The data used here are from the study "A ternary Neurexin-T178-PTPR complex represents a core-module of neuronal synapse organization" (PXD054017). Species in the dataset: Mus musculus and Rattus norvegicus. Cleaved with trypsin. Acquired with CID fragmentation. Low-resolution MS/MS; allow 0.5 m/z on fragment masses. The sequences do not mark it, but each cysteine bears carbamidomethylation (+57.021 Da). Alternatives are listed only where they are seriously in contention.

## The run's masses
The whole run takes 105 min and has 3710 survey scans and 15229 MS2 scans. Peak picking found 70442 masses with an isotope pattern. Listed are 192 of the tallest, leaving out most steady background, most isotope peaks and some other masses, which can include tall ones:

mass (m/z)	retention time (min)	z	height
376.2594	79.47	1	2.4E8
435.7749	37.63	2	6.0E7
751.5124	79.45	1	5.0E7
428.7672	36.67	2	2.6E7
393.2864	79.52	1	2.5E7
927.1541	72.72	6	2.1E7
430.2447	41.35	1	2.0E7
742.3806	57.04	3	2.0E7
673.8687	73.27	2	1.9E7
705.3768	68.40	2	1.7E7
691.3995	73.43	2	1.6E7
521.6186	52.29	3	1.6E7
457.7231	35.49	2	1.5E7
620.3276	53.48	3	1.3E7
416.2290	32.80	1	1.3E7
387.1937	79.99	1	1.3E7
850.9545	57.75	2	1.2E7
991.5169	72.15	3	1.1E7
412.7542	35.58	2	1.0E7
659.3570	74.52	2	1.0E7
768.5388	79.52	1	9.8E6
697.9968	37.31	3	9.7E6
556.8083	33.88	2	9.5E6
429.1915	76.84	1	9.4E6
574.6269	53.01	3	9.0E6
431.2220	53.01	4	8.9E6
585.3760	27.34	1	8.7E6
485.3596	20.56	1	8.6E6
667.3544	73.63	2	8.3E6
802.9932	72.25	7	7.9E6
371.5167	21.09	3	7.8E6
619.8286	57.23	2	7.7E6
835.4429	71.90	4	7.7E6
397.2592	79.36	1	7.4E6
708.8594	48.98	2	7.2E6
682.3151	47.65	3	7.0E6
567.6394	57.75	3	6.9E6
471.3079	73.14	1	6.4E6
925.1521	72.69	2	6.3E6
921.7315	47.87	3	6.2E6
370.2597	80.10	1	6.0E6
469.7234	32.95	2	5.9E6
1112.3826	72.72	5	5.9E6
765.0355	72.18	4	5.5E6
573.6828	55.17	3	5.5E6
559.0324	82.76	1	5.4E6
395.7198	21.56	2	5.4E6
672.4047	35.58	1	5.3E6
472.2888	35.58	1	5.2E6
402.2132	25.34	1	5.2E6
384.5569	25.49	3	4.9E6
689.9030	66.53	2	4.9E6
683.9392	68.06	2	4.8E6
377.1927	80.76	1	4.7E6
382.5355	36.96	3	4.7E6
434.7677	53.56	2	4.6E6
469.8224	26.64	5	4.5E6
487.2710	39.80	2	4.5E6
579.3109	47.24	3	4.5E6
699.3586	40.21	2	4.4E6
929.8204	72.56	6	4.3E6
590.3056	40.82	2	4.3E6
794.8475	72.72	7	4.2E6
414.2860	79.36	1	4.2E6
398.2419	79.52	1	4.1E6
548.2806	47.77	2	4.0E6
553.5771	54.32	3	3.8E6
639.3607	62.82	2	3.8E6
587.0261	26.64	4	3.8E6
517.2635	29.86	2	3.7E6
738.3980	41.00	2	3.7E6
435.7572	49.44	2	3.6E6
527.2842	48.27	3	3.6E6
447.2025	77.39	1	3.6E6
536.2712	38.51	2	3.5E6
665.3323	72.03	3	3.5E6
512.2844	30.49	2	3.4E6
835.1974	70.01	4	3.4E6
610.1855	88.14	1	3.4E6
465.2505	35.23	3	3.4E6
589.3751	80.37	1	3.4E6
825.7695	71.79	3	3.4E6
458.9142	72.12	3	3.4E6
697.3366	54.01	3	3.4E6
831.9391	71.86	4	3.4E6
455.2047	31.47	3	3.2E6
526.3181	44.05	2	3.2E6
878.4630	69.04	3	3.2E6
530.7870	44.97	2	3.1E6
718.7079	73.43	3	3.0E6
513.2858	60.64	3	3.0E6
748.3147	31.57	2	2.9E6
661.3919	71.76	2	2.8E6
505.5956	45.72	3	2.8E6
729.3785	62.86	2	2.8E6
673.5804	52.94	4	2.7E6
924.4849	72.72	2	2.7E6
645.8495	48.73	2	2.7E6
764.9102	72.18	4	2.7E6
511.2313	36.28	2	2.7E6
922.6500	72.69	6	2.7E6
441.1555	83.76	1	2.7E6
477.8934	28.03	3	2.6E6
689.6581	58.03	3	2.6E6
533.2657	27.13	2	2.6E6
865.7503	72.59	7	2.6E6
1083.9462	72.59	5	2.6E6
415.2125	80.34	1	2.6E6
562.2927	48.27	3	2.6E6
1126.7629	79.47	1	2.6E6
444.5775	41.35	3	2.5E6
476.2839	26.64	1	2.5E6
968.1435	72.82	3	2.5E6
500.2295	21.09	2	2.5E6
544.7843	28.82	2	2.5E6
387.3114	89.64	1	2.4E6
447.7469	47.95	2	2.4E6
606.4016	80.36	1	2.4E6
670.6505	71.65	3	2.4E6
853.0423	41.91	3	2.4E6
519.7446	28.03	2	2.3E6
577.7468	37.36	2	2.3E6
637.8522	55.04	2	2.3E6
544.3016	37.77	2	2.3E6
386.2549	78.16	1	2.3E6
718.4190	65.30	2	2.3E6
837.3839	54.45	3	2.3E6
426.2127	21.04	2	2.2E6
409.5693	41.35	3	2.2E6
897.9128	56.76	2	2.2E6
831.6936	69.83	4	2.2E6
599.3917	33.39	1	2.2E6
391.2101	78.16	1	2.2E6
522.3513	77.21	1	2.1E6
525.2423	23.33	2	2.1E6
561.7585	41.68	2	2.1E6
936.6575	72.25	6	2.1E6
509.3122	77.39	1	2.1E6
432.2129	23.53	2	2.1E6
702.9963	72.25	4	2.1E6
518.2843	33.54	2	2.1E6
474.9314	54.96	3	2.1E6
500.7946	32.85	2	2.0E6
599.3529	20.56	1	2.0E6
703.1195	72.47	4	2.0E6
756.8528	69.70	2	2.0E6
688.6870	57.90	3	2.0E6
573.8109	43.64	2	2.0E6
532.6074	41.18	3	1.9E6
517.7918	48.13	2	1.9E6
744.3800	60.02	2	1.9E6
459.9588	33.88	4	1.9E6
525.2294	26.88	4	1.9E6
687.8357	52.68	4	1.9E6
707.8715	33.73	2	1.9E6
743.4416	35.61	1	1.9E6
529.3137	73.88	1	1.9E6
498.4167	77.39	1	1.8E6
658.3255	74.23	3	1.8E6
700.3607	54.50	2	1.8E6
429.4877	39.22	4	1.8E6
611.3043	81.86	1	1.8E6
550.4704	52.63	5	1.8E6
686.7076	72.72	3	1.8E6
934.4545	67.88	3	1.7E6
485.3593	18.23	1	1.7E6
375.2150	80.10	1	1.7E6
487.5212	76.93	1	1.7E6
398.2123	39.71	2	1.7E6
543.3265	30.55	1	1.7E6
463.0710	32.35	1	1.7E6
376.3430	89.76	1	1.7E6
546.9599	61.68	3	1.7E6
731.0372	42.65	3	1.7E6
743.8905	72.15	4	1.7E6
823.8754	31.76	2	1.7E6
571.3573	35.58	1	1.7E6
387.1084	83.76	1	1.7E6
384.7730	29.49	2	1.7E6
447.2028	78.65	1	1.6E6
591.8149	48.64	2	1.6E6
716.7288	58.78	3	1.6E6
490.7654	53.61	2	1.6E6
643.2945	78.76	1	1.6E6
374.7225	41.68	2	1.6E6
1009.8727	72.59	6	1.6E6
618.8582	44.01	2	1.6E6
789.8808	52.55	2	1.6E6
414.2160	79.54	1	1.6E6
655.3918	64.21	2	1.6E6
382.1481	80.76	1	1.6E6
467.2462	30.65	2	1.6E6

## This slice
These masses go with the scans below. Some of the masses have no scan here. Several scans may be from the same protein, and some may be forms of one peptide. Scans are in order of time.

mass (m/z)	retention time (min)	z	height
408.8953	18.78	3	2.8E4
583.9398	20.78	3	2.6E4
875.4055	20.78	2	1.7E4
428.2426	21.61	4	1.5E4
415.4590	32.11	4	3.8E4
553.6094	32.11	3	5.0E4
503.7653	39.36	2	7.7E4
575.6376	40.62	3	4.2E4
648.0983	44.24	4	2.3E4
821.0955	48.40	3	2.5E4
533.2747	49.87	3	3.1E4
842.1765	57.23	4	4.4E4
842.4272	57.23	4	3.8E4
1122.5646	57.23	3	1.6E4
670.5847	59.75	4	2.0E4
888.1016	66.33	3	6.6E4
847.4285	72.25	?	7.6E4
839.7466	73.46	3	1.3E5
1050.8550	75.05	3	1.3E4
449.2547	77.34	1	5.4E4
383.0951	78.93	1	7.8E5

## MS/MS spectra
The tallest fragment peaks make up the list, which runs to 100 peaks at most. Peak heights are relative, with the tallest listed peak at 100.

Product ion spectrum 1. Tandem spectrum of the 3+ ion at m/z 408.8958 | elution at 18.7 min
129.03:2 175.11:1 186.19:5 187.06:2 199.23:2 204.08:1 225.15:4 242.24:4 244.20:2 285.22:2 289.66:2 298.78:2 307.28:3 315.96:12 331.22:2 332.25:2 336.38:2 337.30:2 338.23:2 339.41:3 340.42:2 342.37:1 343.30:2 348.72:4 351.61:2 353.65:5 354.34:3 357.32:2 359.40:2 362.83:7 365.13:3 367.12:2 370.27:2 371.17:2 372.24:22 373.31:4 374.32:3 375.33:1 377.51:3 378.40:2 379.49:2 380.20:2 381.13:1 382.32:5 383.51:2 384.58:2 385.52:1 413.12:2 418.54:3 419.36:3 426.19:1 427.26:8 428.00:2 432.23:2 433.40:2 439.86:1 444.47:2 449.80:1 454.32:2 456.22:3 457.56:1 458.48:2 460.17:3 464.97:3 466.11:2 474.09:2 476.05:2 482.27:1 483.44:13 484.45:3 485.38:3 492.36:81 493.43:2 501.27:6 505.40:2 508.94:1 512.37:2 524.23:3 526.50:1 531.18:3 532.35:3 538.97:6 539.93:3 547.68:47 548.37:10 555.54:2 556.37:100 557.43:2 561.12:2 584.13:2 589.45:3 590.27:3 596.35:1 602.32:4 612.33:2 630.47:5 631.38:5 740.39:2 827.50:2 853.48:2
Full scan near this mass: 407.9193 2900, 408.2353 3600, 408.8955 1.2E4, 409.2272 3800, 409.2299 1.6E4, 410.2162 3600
Ion assignments: 372.24: y4, 501.27: y5, 492.36: y9++, 556.37: y10++, 427.26: b7++, 483.44: y9-H2O++, 370.27: a3, 547.68: y10-H2O++ or y10-NH3++, 373.31: y4 isotope
Rank 1: IQRPTQEPAGK
How sure: very high, 99%
Not ruled out: nothing close

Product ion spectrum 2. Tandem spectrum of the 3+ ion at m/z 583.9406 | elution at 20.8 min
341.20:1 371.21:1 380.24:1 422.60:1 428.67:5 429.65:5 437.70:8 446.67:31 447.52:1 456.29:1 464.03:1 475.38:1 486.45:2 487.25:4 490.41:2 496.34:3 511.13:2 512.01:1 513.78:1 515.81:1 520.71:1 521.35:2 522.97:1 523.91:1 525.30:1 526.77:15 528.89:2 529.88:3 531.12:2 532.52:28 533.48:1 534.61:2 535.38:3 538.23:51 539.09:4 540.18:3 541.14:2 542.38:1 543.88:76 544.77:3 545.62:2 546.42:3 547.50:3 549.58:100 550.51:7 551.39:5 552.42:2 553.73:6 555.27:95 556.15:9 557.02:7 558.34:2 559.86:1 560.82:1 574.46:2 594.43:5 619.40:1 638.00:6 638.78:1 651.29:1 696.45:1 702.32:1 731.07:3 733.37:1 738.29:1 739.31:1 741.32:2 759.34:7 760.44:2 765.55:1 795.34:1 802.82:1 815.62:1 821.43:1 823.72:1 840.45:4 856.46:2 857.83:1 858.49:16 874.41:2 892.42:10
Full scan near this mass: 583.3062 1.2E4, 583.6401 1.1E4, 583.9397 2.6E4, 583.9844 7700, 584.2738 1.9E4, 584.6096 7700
Ion assignments: 892.42: y9, 446.67: y9++, 496.34: y10++, 487.25: b5, 759.34: b8, 858.49: b9, 874.41: y9-H2O, 760.44: b8 isotope
Rank 1: TEGAQGSQVPGSSSNSTR
How sure: very high, 99%
Not ruled out: nothing close

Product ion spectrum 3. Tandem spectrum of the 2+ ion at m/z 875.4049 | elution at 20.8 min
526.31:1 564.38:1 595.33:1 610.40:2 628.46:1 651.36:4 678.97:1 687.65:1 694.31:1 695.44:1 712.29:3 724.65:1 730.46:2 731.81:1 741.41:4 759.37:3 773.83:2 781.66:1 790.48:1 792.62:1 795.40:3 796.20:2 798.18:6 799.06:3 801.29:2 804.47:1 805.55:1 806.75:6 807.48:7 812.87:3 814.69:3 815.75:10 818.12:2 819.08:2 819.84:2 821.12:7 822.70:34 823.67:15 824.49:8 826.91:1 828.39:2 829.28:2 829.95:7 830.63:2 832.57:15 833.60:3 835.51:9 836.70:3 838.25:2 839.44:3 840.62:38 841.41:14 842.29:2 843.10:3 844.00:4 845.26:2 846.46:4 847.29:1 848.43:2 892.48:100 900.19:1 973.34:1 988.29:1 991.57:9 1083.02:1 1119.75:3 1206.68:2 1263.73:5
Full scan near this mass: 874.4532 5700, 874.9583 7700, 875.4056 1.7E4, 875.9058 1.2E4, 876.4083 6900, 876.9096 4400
Ion assignments: 651.36: y6, 795.40: y8, 892.48: y9, 991.57: y10, 1206.68: y12, 1263.73: y13, 759.37: b8, 741.41: b8-H2O
Rank 1: TEGAQGSQVPGSSSNSTR
How sure: very high, 99%
Not ruled out: nothing close

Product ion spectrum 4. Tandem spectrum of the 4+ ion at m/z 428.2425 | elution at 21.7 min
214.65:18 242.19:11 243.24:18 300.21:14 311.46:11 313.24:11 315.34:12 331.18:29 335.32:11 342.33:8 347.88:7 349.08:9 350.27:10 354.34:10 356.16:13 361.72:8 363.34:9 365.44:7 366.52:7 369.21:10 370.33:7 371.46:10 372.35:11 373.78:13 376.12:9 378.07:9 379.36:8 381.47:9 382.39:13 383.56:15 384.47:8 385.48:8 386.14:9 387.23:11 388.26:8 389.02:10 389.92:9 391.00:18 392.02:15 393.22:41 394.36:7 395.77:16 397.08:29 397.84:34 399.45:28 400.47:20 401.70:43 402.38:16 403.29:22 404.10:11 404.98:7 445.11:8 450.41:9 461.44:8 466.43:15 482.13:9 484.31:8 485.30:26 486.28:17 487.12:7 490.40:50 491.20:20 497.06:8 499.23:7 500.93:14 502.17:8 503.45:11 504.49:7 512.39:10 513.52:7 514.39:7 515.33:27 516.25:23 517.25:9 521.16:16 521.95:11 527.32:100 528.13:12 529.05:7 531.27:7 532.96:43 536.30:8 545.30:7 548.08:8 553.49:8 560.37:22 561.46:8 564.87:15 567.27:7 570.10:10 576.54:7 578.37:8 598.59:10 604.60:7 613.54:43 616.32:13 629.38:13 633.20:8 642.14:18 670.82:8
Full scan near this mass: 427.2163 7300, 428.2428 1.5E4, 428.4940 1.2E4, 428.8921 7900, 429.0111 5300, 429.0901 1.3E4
Ion assignments: 331.18: y3, 515.33: y5, 616.32: y6, 564.87: y11++, 613.54: y12++, 490.40: y14+++, 532.96: y15+++, 242.19: b2, 485.30: b4, 598.59: b11++, 642.14: b12++
Rank 1: IQKDPSTKPVTSPPSK
How sure: very high, 99%
Not ruled out: nothing close

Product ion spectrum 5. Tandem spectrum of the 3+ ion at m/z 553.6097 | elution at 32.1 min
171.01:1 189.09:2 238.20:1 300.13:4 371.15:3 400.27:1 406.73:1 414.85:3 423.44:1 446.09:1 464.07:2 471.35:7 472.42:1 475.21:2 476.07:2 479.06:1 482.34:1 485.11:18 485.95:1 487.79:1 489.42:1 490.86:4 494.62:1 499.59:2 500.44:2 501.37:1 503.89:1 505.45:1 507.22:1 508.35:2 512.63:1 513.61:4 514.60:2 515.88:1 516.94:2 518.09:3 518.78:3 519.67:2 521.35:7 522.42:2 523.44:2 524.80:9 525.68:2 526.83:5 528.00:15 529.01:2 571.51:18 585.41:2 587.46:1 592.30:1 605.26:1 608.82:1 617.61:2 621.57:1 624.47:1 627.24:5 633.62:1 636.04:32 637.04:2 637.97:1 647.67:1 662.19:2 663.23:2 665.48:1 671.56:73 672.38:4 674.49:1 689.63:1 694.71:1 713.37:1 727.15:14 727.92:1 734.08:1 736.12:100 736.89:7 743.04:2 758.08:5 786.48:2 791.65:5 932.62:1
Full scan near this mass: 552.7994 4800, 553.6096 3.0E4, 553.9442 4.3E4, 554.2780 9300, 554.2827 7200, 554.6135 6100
Ion assignments: 475.21: y4, 414.85: y7++, 471.35: y8++, 528.00: y9++, 571.51: y10++, 636.04: y11++, 671.56: y12++, 736.12: y13++, 786.48: y14++, 524.80: y14+++, 189.09: b2, 518.09: b5, 727.15: y13-H2O++, 300.13: b3-H2O, 371.15: b4-H2O, 485.11: b9++ or y13-H2O+++
Rank 1: STEAESILHSEGSRR
How sure: very high, 99%
Not ruled out: nothing close

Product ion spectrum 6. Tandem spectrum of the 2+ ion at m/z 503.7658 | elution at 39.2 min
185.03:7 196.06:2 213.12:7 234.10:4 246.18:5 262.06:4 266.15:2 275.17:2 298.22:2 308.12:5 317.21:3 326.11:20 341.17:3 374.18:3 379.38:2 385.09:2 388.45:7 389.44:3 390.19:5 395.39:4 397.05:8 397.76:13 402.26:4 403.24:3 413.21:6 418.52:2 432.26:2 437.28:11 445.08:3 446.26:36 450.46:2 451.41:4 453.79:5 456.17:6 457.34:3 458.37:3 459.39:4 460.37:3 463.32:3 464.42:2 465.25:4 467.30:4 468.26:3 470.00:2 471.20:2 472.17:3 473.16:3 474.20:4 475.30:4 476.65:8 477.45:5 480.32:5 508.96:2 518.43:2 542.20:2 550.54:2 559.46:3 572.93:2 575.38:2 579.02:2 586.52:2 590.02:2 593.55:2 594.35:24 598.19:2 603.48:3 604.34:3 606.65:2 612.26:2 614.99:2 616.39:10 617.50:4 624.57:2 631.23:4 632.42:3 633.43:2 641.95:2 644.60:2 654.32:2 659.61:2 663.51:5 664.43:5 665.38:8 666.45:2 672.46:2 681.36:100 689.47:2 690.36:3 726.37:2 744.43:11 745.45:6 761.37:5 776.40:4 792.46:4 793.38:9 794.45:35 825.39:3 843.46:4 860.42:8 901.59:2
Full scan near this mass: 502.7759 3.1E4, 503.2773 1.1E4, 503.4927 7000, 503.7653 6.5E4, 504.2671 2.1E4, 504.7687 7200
Ion assignments: 246.18: y2, 317.21: y3, 480.32: y4, 594.35: y5, 681.36: y6, 794.45: y7, 397.76: y7++, 446.26: y8++, 213.12: b2, 326.11: b3, 413.21: b4, 690.36: b6, 761.37: b7, 860.42: b8, 776.40: y7-H2O, 437.28: y8-H2O++, 308.12: b3-H2O, 744.43: b7-NH3, 298.22: a3, 745.45: b7-NH3 isotope
Rank 1: DPLSNYAVK
How sure: very high, 99%
Not ruled out: nothing close

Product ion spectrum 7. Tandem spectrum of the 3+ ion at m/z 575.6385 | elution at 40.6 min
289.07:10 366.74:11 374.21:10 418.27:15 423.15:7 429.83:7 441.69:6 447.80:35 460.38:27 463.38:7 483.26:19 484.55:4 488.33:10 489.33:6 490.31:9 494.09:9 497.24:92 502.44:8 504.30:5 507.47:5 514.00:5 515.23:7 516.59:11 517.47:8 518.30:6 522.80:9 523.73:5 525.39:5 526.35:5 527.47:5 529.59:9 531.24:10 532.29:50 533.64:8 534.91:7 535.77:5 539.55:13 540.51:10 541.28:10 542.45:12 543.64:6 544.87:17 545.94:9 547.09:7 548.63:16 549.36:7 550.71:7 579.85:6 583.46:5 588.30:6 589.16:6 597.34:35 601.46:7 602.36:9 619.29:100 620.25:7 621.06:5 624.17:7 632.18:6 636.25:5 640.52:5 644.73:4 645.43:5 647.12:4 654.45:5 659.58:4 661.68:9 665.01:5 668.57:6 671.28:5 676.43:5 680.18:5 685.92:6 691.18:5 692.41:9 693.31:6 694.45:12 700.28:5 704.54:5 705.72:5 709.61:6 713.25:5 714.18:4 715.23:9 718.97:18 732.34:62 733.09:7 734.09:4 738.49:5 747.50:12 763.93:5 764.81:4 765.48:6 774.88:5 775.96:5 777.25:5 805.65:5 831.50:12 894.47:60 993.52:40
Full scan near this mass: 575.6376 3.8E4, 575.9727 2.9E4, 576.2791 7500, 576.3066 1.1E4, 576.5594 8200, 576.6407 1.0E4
Ion assignments: 289.07: y3, 418.27: y4, 532.29: y5, 619.29: y6, 732.34: y7, 366.74: y7++, 831.50: y8, 516.59: y10++, 463.38: b4, 694.45: b7, 765.48: b8, 894.47: b9, 447.80: b9++, 993.52: b10, 497.24: b10++, 597.34: b12++, 718.97: b14++, 747.50: b15++, 676.43: b7-H2O, 374.21: b8-H2O++, 488.33: b10-H2O++, 544.87: b11-H2O++, 620.25: y6 isotope
Rank 1: HVILSGSAEVISNEGGR
How sure: very high, 99%
Not ruled out: nothing close

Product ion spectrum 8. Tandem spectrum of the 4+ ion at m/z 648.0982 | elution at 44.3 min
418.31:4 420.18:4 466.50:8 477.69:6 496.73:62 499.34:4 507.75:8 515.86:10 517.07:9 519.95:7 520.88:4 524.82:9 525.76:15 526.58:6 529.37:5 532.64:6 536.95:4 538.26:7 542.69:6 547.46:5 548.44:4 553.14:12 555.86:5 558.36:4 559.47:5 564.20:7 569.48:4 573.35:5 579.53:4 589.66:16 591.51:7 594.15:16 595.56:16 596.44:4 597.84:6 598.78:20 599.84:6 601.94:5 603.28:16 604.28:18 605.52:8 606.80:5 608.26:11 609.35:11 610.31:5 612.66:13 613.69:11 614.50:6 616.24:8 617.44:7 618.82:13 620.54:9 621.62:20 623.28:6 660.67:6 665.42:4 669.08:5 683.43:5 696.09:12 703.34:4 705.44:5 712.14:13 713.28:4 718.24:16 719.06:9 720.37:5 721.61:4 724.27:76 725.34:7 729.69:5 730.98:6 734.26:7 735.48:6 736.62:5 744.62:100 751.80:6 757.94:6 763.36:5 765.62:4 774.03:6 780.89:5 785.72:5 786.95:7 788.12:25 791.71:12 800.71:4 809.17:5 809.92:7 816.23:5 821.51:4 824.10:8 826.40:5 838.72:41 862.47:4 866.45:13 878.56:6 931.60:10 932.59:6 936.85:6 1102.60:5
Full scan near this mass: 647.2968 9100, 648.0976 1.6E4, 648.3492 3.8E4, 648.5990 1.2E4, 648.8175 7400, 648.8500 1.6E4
Ion assignments: 696.09: y13++, 744.62: y14++, 496.73: y14+++, 788.12: y15++, 838.72: y16++, 724.27: y21+++, 420.18: b5, 718.24: b8, 1102.60: b12, 791.71: b17++, 931.60: b20-H2O++, 603.28: a7, 719.06: b8 isotope
Rank 1: GSSSTPNSPVTSPALTPGQINAHLKK
How sure: high, 90%
Not ruled out: nothing close

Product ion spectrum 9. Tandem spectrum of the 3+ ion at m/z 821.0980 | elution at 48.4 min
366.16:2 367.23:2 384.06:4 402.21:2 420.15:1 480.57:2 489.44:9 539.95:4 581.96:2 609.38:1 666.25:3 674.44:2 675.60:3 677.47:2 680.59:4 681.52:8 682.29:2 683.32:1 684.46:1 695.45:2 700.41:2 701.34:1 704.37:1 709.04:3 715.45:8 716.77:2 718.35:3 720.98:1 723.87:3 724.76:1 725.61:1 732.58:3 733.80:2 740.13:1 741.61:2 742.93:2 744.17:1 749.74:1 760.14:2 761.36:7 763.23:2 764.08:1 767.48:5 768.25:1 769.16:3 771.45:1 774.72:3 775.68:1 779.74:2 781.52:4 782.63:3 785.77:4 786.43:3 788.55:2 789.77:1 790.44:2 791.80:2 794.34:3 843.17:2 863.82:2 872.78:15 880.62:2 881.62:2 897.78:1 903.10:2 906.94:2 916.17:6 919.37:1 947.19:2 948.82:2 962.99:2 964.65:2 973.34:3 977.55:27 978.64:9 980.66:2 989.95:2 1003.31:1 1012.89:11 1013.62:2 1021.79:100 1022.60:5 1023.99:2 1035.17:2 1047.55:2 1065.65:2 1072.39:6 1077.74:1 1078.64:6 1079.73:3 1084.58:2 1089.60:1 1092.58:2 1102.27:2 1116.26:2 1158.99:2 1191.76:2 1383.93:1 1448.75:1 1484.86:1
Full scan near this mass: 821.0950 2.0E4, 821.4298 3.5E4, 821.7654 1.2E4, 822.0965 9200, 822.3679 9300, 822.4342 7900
Against scan 8, the neutral mass is about 128.09 Da lighter. The peaks in common include that scan's b8. Shifted by that mass, divided by the ion's charge: that scan's y14++ to 680.59 (y13++ here), y15++ to 723.87 (y14++ here), y16++ to 774.72 (y15++ here).
Ion assignments: 695.45: y6, 880.62: y8, 977.55: y9, 489.44: y9++, 1078.64: y10, 539.95: y10++, 680.59: y13++, 723.87: y14++, 774.72: y15++, 872.78: y17++, 916.17: y18++, 1021.79: y20++, 718.35: b8, 1084.58: b12-H2O, 1012.89: y20-H2O++ or y20-NH3++, 978.64: y9 isotope, 1079.73: y10 isotope
Rank 1: GSSSTPNSPVTSPALTPGQINAHLK
How sure: very high, 99%
Not ruled out: nothing close

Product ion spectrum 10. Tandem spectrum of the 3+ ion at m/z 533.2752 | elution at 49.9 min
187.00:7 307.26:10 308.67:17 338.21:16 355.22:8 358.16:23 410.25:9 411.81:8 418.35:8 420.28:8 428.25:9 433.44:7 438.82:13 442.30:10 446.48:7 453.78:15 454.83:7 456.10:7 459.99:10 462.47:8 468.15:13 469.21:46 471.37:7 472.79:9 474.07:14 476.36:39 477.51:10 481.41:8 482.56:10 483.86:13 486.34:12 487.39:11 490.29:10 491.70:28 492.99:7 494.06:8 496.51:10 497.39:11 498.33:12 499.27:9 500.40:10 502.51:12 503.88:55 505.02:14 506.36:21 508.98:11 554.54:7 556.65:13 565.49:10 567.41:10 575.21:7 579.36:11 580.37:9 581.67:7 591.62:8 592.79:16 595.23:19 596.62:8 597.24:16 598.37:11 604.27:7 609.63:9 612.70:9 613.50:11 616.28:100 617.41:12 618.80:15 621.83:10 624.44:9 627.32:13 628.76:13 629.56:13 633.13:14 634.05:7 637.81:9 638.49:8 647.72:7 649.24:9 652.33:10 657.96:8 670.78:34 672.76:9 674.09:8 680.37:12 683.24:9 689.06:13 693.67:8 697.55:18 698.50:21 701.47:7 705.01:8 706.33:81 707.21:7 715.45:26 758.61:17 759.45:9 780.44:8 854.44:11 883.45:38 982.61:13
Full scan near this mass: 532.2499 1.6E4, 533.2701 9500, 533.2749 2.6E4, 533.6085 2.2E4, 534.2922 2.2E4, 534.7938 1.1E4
Ion assignments: 338.21: y2, 469.21: y3, 616.28: y4, 715.45: y5, 627.32: y10++, 670.78: y11++, 706.33: y12++, 187.00: b2, 883.45: b9, 442.30: b9++, 982.61: b10, 491.70: b10++, 565.49: b11++, 456.10: b5-H2O, 617.41: y4 isotope
Rank 1: GEASEKPAIVFMYR
How sure: very high, 99%
Not ruled out: nothing close

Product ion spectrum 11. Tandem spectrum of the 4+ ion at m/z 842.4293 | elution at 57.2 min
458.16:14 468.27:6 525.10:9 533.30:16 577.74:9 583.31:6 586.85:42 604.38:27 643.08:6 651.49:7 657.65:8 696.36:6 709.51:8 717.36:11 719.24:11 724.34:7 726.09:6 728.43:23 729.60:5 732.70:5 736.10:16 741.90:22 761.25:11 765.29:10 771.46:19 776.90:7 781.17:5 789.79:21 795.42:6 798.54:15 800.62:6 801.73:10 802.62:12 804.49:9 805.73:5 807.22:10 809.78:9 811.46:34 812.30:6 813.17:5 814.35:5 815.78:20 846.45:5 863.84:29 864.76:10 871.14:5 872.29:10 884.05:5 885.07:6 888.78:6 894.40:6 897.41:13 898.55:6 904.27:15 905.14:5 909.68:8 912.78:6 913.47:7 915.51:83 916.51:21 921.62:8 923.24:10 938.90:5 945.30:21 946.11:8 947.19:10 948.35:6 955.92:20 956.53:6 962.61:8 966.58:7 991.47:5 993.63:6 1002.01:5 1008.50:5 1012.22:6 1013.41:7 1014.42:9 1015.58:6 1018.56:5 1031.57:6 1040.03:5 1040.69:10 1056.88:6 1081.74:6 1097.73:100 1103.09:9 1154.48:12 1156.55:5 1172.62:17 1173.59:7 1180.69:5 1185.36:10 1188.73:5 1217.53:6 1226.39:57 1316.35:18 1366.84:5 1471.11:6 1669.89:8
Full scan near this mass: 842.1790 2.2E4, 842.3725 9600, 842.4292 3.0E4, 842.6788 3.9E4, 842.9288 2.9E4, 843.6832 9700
Ion assignments: 533.30: y4, 604.38: y5, 717.36: y6, 915.51: y8, 1172.62: y10, 586.85: y10++, 728.43: y13++, 583.31: b5, 696.36: b6, 795.42: b7, 1188.73: b10, 736.10: b14++, 771.46: b15++, 1669.89: b16, 863.84: b17++, 955.92: b19++, 1097.73: b22++, 1226.39: b24++, 897.41: y8-H2O, 947.19: b19-H2O++, 1316.35: b26-H2O++, 916.51: y8 isotope, 1173.59: y10 isotope
Rank 1: LENLLLVQHQPGGAAQGPSPADPCPTLACPTR as its M+1 isotope
How sure: very high, 99%
Not ruled out: nothing close

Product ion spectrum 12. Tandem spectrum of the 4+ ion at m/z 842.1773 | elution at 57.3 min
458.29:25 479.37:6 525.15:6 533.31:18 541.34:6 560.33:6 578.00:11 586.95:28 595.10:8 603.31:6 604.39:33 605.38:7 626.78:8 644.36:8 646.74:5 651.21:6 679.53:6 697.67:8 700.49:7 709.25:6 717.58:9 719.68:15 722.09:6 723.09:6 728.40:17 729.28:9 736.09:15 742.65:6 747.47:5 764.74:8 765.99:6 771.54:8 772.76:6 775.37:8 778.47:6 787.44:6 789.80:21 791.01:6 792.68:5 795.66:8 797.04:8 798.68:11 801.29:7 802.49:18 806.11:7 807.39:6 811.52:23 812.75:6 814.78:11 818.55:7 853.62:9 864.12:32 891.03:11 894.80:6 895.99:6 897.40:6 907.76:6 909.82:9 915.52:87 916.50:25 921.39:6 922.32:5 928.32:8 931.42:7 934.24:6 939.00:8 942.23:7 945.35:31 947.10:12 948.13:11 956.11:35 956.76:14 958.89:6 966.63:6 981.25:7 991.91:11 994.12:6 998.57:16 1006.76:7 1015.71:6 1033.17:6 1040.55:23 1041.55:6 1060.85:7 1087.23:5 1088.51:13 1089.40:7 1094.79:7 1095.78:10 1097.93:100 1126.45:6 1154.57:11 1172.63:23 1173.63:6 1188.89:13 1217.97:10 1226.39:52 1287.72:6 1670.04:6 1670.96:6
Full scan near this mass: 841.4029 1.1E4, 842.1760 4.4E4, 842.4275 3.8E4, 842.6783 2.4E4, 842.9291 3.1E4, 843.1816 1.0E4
Ion assignments: 533.31: y4, 604.39: y5, 717.58: y6, 818.55: y7, 915.52: y8, 458.29: y8++, 1172.63: y10, 586.95: y10++, 1287.72: y11, 644.36: y11++, 728.40: y13++, 891.03: y26+++, 795.66: b7, 595.10: b10++, 736.09: b14++, 771.54: b15++, 1670.04: b16, 864.12: b17++, 956.11: b19++, 1097.93: b22++, 1226.39: b24++, 1154.57: y10-H2O, 947.10: b19-H2O++, 605.38: y5 isotope, 916.50: y8 isotope, 1173.63: y10 isotope, 1670.96: b16 isotope
Rank 1: LENLLLVQHQPGGAAQGPSPADPCPTLACPTR
How sure: very high, 99%
Not ruled out: nothing close

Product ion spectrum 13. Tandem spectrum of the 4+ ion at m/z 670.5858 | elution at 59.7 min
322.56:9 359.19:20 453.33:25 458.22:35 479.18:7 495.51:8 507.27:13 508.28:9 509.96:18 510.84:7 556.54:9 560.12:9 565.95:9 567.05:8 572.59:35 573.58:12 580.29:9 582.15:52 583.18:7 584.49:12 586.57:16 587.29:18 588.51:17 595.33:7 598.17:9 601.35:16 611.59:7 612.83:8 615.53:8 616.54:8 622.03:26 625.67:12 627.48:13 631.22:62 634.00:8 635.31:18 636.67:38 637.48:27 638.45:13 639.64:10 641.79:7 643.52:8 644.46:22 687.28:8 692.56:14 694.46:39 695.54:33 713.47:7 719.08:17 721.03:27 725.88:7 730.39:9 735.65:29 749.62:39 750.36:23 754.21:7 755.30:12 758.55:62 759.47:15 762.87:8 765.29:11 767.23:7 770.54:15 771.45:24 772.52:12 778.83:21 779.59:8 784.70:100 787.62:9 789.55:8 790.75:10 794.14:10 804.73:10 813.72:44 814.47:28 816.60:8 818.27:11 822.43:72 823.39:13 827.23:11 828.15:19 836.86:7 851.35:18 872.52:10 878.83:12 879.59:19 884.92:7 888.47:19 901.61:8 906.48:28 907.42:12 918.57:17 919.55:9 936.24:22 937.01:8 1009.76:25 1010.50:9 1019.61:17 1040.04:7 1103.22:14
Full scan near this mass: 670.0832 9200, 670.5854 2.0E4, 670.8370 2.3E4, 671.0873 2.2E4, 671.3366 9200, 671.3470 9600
Ion assignments: 359.19: y3, 458.22: y4, 587.29: y5, 771.45: y7, 918.57: y8, 636.67: y11++, 694.46: y12++, 758.55: y13++, 878.83: y15++, 936.24: y16++, 1009.76: y17++, 507.27: b5-H2O, 906.48: b8-NH3, 784.70: b13++ or y20+++, 822.43: y14++ or y21+++, 772.52: y7 isotope, 907.42: b8-NH3 isotope, 919.55: y8 isotope
Rank 1: QSLPVHFNIQQDCGHFLAEVPSR
How sure: very high, 99%
Not ruled out: nothing close

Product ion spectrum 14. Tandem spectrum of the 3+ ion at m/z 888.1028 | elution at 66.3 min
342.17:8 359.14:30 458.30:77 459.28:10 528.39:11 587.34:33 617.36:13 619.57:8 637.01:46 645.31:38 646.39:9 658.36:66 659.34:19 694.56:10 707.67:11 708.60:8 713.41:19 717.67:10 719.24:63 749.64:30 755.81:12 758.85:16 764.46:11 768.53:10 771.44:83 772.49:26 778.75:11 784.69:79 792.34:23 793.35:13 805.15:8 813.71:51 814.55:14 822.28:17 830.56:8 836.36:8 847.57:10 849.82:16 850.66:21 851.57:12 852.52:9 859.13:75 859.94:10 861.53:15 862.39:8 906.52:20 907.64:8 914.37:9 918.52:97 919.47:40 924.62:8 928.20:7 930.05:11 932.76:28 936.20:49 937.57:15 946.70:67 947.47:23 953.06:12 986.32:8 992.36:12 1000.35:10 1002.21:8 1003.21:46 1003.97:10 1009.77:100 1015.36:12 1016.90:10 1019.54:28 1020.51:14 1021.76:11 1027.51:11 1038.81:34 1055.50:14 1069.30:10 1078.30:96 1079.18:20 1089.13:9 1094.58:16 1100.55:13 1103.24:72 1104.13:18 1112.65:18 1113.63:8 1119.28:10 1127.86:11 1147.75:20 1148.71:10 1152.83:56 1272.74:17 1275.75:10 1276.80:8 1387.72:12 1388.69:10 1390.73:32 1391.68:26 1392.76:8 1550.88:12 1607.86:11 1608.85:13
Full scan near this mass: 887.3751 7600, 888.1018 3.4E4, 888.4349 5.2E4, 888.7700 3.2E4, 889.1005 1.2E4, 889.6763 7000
Relative to scan 13, the neutral mass is about 17.03 Da lighter. The peaks in common include that scan's y5, y7, y8, y11++, y12++, y13++, y16++ and y17++.
Ion assignments: 359.14: y3, 458.30: y4, 587.34: y5, 658.36: y6, 771.44: y7, 918.52: y8, 1055.50: y9, 528.39: y9++, 1112.65: y10, 1272.74: y11, 637.01: y11++, 1387.72: y12, 694.56: y12++, 758.85: y13++, 936.20: y16++, 1009.77: y17++, 1078.30: y18++, 719.24: y18+++, 1127.86: y19++, 784.69: y20+++, 645.31: b6, 792.34: b7, 906.52: b8, 1019.54: b9, 1147.75: b10, 1275.75: b11, 1390.73: b12, 1607.86: b14, 946.70: b16++, 1003.21: b17++, 1038.81: b18++, 1103.24: b19++, 1152.83: b20++, 342.17: y3-NH3, 937.57: b16-H2O++, 617.36: a6, 764.46: a7, 822.28: y14++ or y21+++, 459.28: y4 isotope, 646.39: b6 isotope, 659.34: y6 isotope, 772.49: y7 isotope, 793.35: b7 isotope, 907.64: b8 isotope, 919.47: y8 isotope, 1020.51: b9 isotope, 1113.63: y10 isotope, 1148.71: b10 isotope, 1276.80: b11 isotope, 1388.69: y12 isotope, 1391.68: b12 isotope, 1608.85: b14 isotope
Rank 1: (pyro)-QSLPVHFNIQQDCGHFLAEVPSR
How sure: very high, 99%
Not ruled out: nothing close

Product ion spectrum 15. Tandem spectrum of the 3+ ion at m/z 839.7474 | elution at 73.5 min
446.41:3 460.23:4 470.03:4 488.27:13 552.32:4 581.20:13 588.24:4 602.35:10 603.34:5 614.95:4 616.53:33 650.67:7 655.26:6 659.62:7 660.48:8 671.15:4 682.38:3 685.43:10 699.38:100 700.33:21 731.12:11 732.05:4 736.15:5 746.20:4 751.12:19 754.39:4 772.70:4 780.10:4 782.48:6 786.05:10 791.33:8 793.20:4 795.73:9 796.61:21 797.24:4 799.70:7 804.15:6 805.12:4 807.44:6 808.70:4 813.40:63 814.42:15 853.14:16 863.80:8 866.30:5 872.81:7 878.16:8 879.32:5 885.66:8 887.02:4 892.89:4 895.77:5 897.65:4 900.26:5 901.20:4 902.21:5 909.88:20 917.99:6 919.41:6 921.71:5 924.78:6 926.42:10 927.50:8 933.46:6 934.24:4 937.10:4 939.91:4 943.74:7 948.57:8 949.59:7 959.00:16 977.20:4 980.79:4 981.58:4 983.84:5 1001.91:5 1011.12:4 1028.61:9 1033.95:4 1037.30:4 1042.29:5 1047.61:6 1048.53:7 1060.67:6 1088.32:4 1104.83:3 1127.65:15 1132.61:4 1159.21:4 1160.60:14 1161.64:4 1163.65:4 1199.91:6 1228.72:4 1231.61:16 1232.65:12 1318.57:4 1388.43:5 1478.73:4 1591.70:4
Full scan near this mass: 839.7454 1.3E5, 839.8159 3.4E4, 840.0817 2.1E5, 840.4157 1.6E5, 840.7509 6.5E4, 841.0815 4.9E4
Ion assignments: 488.27: y4, 602.35: y5, 699.38: y6, 813.40: y7, 926.42: y8, 919.41: b8, 1047.61: b9, 1160.60: b10, 1231.61: b11, 616.53: b11++, 1318.57: b12, 1478.73: b13, 1591.70: b14, 796.61: b14++, 853.14: b15++, 909.88: b16++, 682.38: y6-NH3, 731.12: b13-H2O++, 700.33: y6 isotope, 814.42: y7 isotope, 1161.64: b10 isotope, 1232.65: b11 isotope
Rank 1: SPYSWGLQQLASCLLNPNPSER
How sure: very high, 99%
Not ruled out: nothing close

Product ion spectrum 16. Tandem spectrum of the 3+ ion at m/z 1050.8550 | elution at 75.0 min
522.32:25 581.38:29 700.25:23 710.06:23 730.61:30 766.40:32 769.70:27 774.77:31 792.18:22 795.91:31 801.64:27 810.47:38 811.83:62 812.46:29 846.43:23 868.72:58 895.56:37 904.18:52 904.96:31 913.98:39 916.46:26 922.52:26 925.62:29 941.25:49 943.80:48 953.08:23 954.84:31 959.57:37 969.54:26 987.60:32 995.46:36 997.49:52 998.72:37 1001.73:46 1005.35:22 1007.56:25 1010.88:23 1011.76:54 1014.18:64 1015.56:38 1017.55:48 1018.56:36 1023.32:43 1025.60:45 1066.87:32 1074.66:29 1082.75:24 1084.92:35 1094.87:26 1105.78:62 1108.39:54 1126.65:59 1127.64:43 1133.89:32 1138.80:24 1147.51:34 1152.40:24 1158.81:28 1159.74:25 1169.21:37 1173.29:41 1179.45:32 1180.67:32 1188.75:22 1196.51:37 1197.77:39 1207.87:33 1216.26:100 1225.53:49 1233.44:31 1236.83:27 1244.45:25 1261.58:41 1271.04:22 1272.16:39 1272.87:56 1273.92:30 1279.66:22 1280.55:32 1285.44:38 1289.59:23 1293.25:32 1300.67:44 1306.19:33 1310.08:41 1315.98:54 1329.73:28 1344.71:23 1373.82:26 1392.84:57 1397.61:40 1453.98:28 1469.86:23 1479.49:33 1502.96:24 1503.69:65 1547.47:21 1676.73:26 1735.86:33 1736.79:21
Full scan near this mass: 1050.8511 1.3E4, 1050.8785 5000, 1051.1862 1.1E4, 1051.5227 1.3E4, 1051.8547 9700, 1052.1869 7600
Ion assignments: 522.32: y4, 1025.60: y9, 1126.65: y10, 1197.77: y11, 1344.71: y12, 846.43: y15++, 1082.75: y19++, 1233.44: y21++, 1397.61: y24++, 987.60: b9, 811.83: b14++, 1735.86: b15, 868.72: b15++, 904.18: b16++, 1502.96: b27++, 1007.56: y9-H2O, 1127.64: y10 isotope, 1736.79: b15 isotope
Rank 1: EGGISLEDWLCAQYLAFATTDSLSYIVK
How sure: high, 90%
Not ruled out: nothing close

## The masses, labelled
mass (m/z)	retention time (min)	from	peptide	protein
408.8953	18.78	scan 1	IQRPTQEPAGK	Peak1
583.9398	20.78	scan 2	TEGAQGSQVPGSSSNSTR	Peak1
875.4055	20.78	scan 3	TEGAQGSQVPGSSSNSTR	Peak1
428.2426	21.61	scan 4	IQKDPSTKPVTSPPSK	Peak1
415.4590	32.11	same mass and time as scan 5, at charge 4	STEAESILHSEGSRR	Peak1
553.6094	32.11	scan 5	STEAESILHSEGSRR	Peak1
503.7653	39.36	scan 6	DPLSNYAVK	Peak1
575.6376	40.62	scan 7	HVILSGSAEVISNEGGR	Peak1
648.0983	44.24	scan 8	GSSSTPNSPVTSPALTPGQINAHLKK	Peak1
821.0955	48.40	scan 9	GSSSTPNSPVTSPALTPGQINAHLK	Peak1
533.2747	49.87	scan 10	GEASEKPAIVFMYR	Peak1
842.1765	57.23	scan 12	LENLLLVQHQPGGAAQGPSPADPCPTLACPTR	Peak1
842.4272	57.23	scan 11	LENLLLVQHQPGGAAQGPSPADPCPTLACPTR as its M+1 isotope	Peak1
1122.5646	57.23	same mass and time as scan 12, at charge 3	LENLLLVQHQPGGAAQGPSPADPCPTLACPTR	Peak1
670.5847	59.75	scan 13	QSLPVHFNIQQDCGHFLAEVPSR	Peak1
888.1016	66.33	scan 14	(pyro)-QSLPVHFNIQQDCGHFLAEVPSR	Peak1
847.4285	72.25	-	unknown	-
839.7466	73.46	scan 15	SPYSWGLQQLASCLLNPNPSER	Peak1
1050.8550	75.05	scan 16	EGGISLEDWLCAQYLAFATTDSLSYIVK	Peak1
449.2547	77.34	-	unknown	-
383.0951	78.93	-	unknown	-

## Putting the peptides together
- Scans 1, 2, 3, 4, 5, 6, 7, 8, 9, 10, 11, 12, 13, 14, 15 and 16: 13 peptides of Inactive tyrosine-protein kinase PEAK1 (Peak1, Q69Z38, Mus musculus). These scans cover residues 209-225, 497-522, 731-759, 841-856, 901-915, 978-991, 1340-1348, 1368-1390, 1508-1539, 1621-1642 and 1703-1730 of its 1735 residues.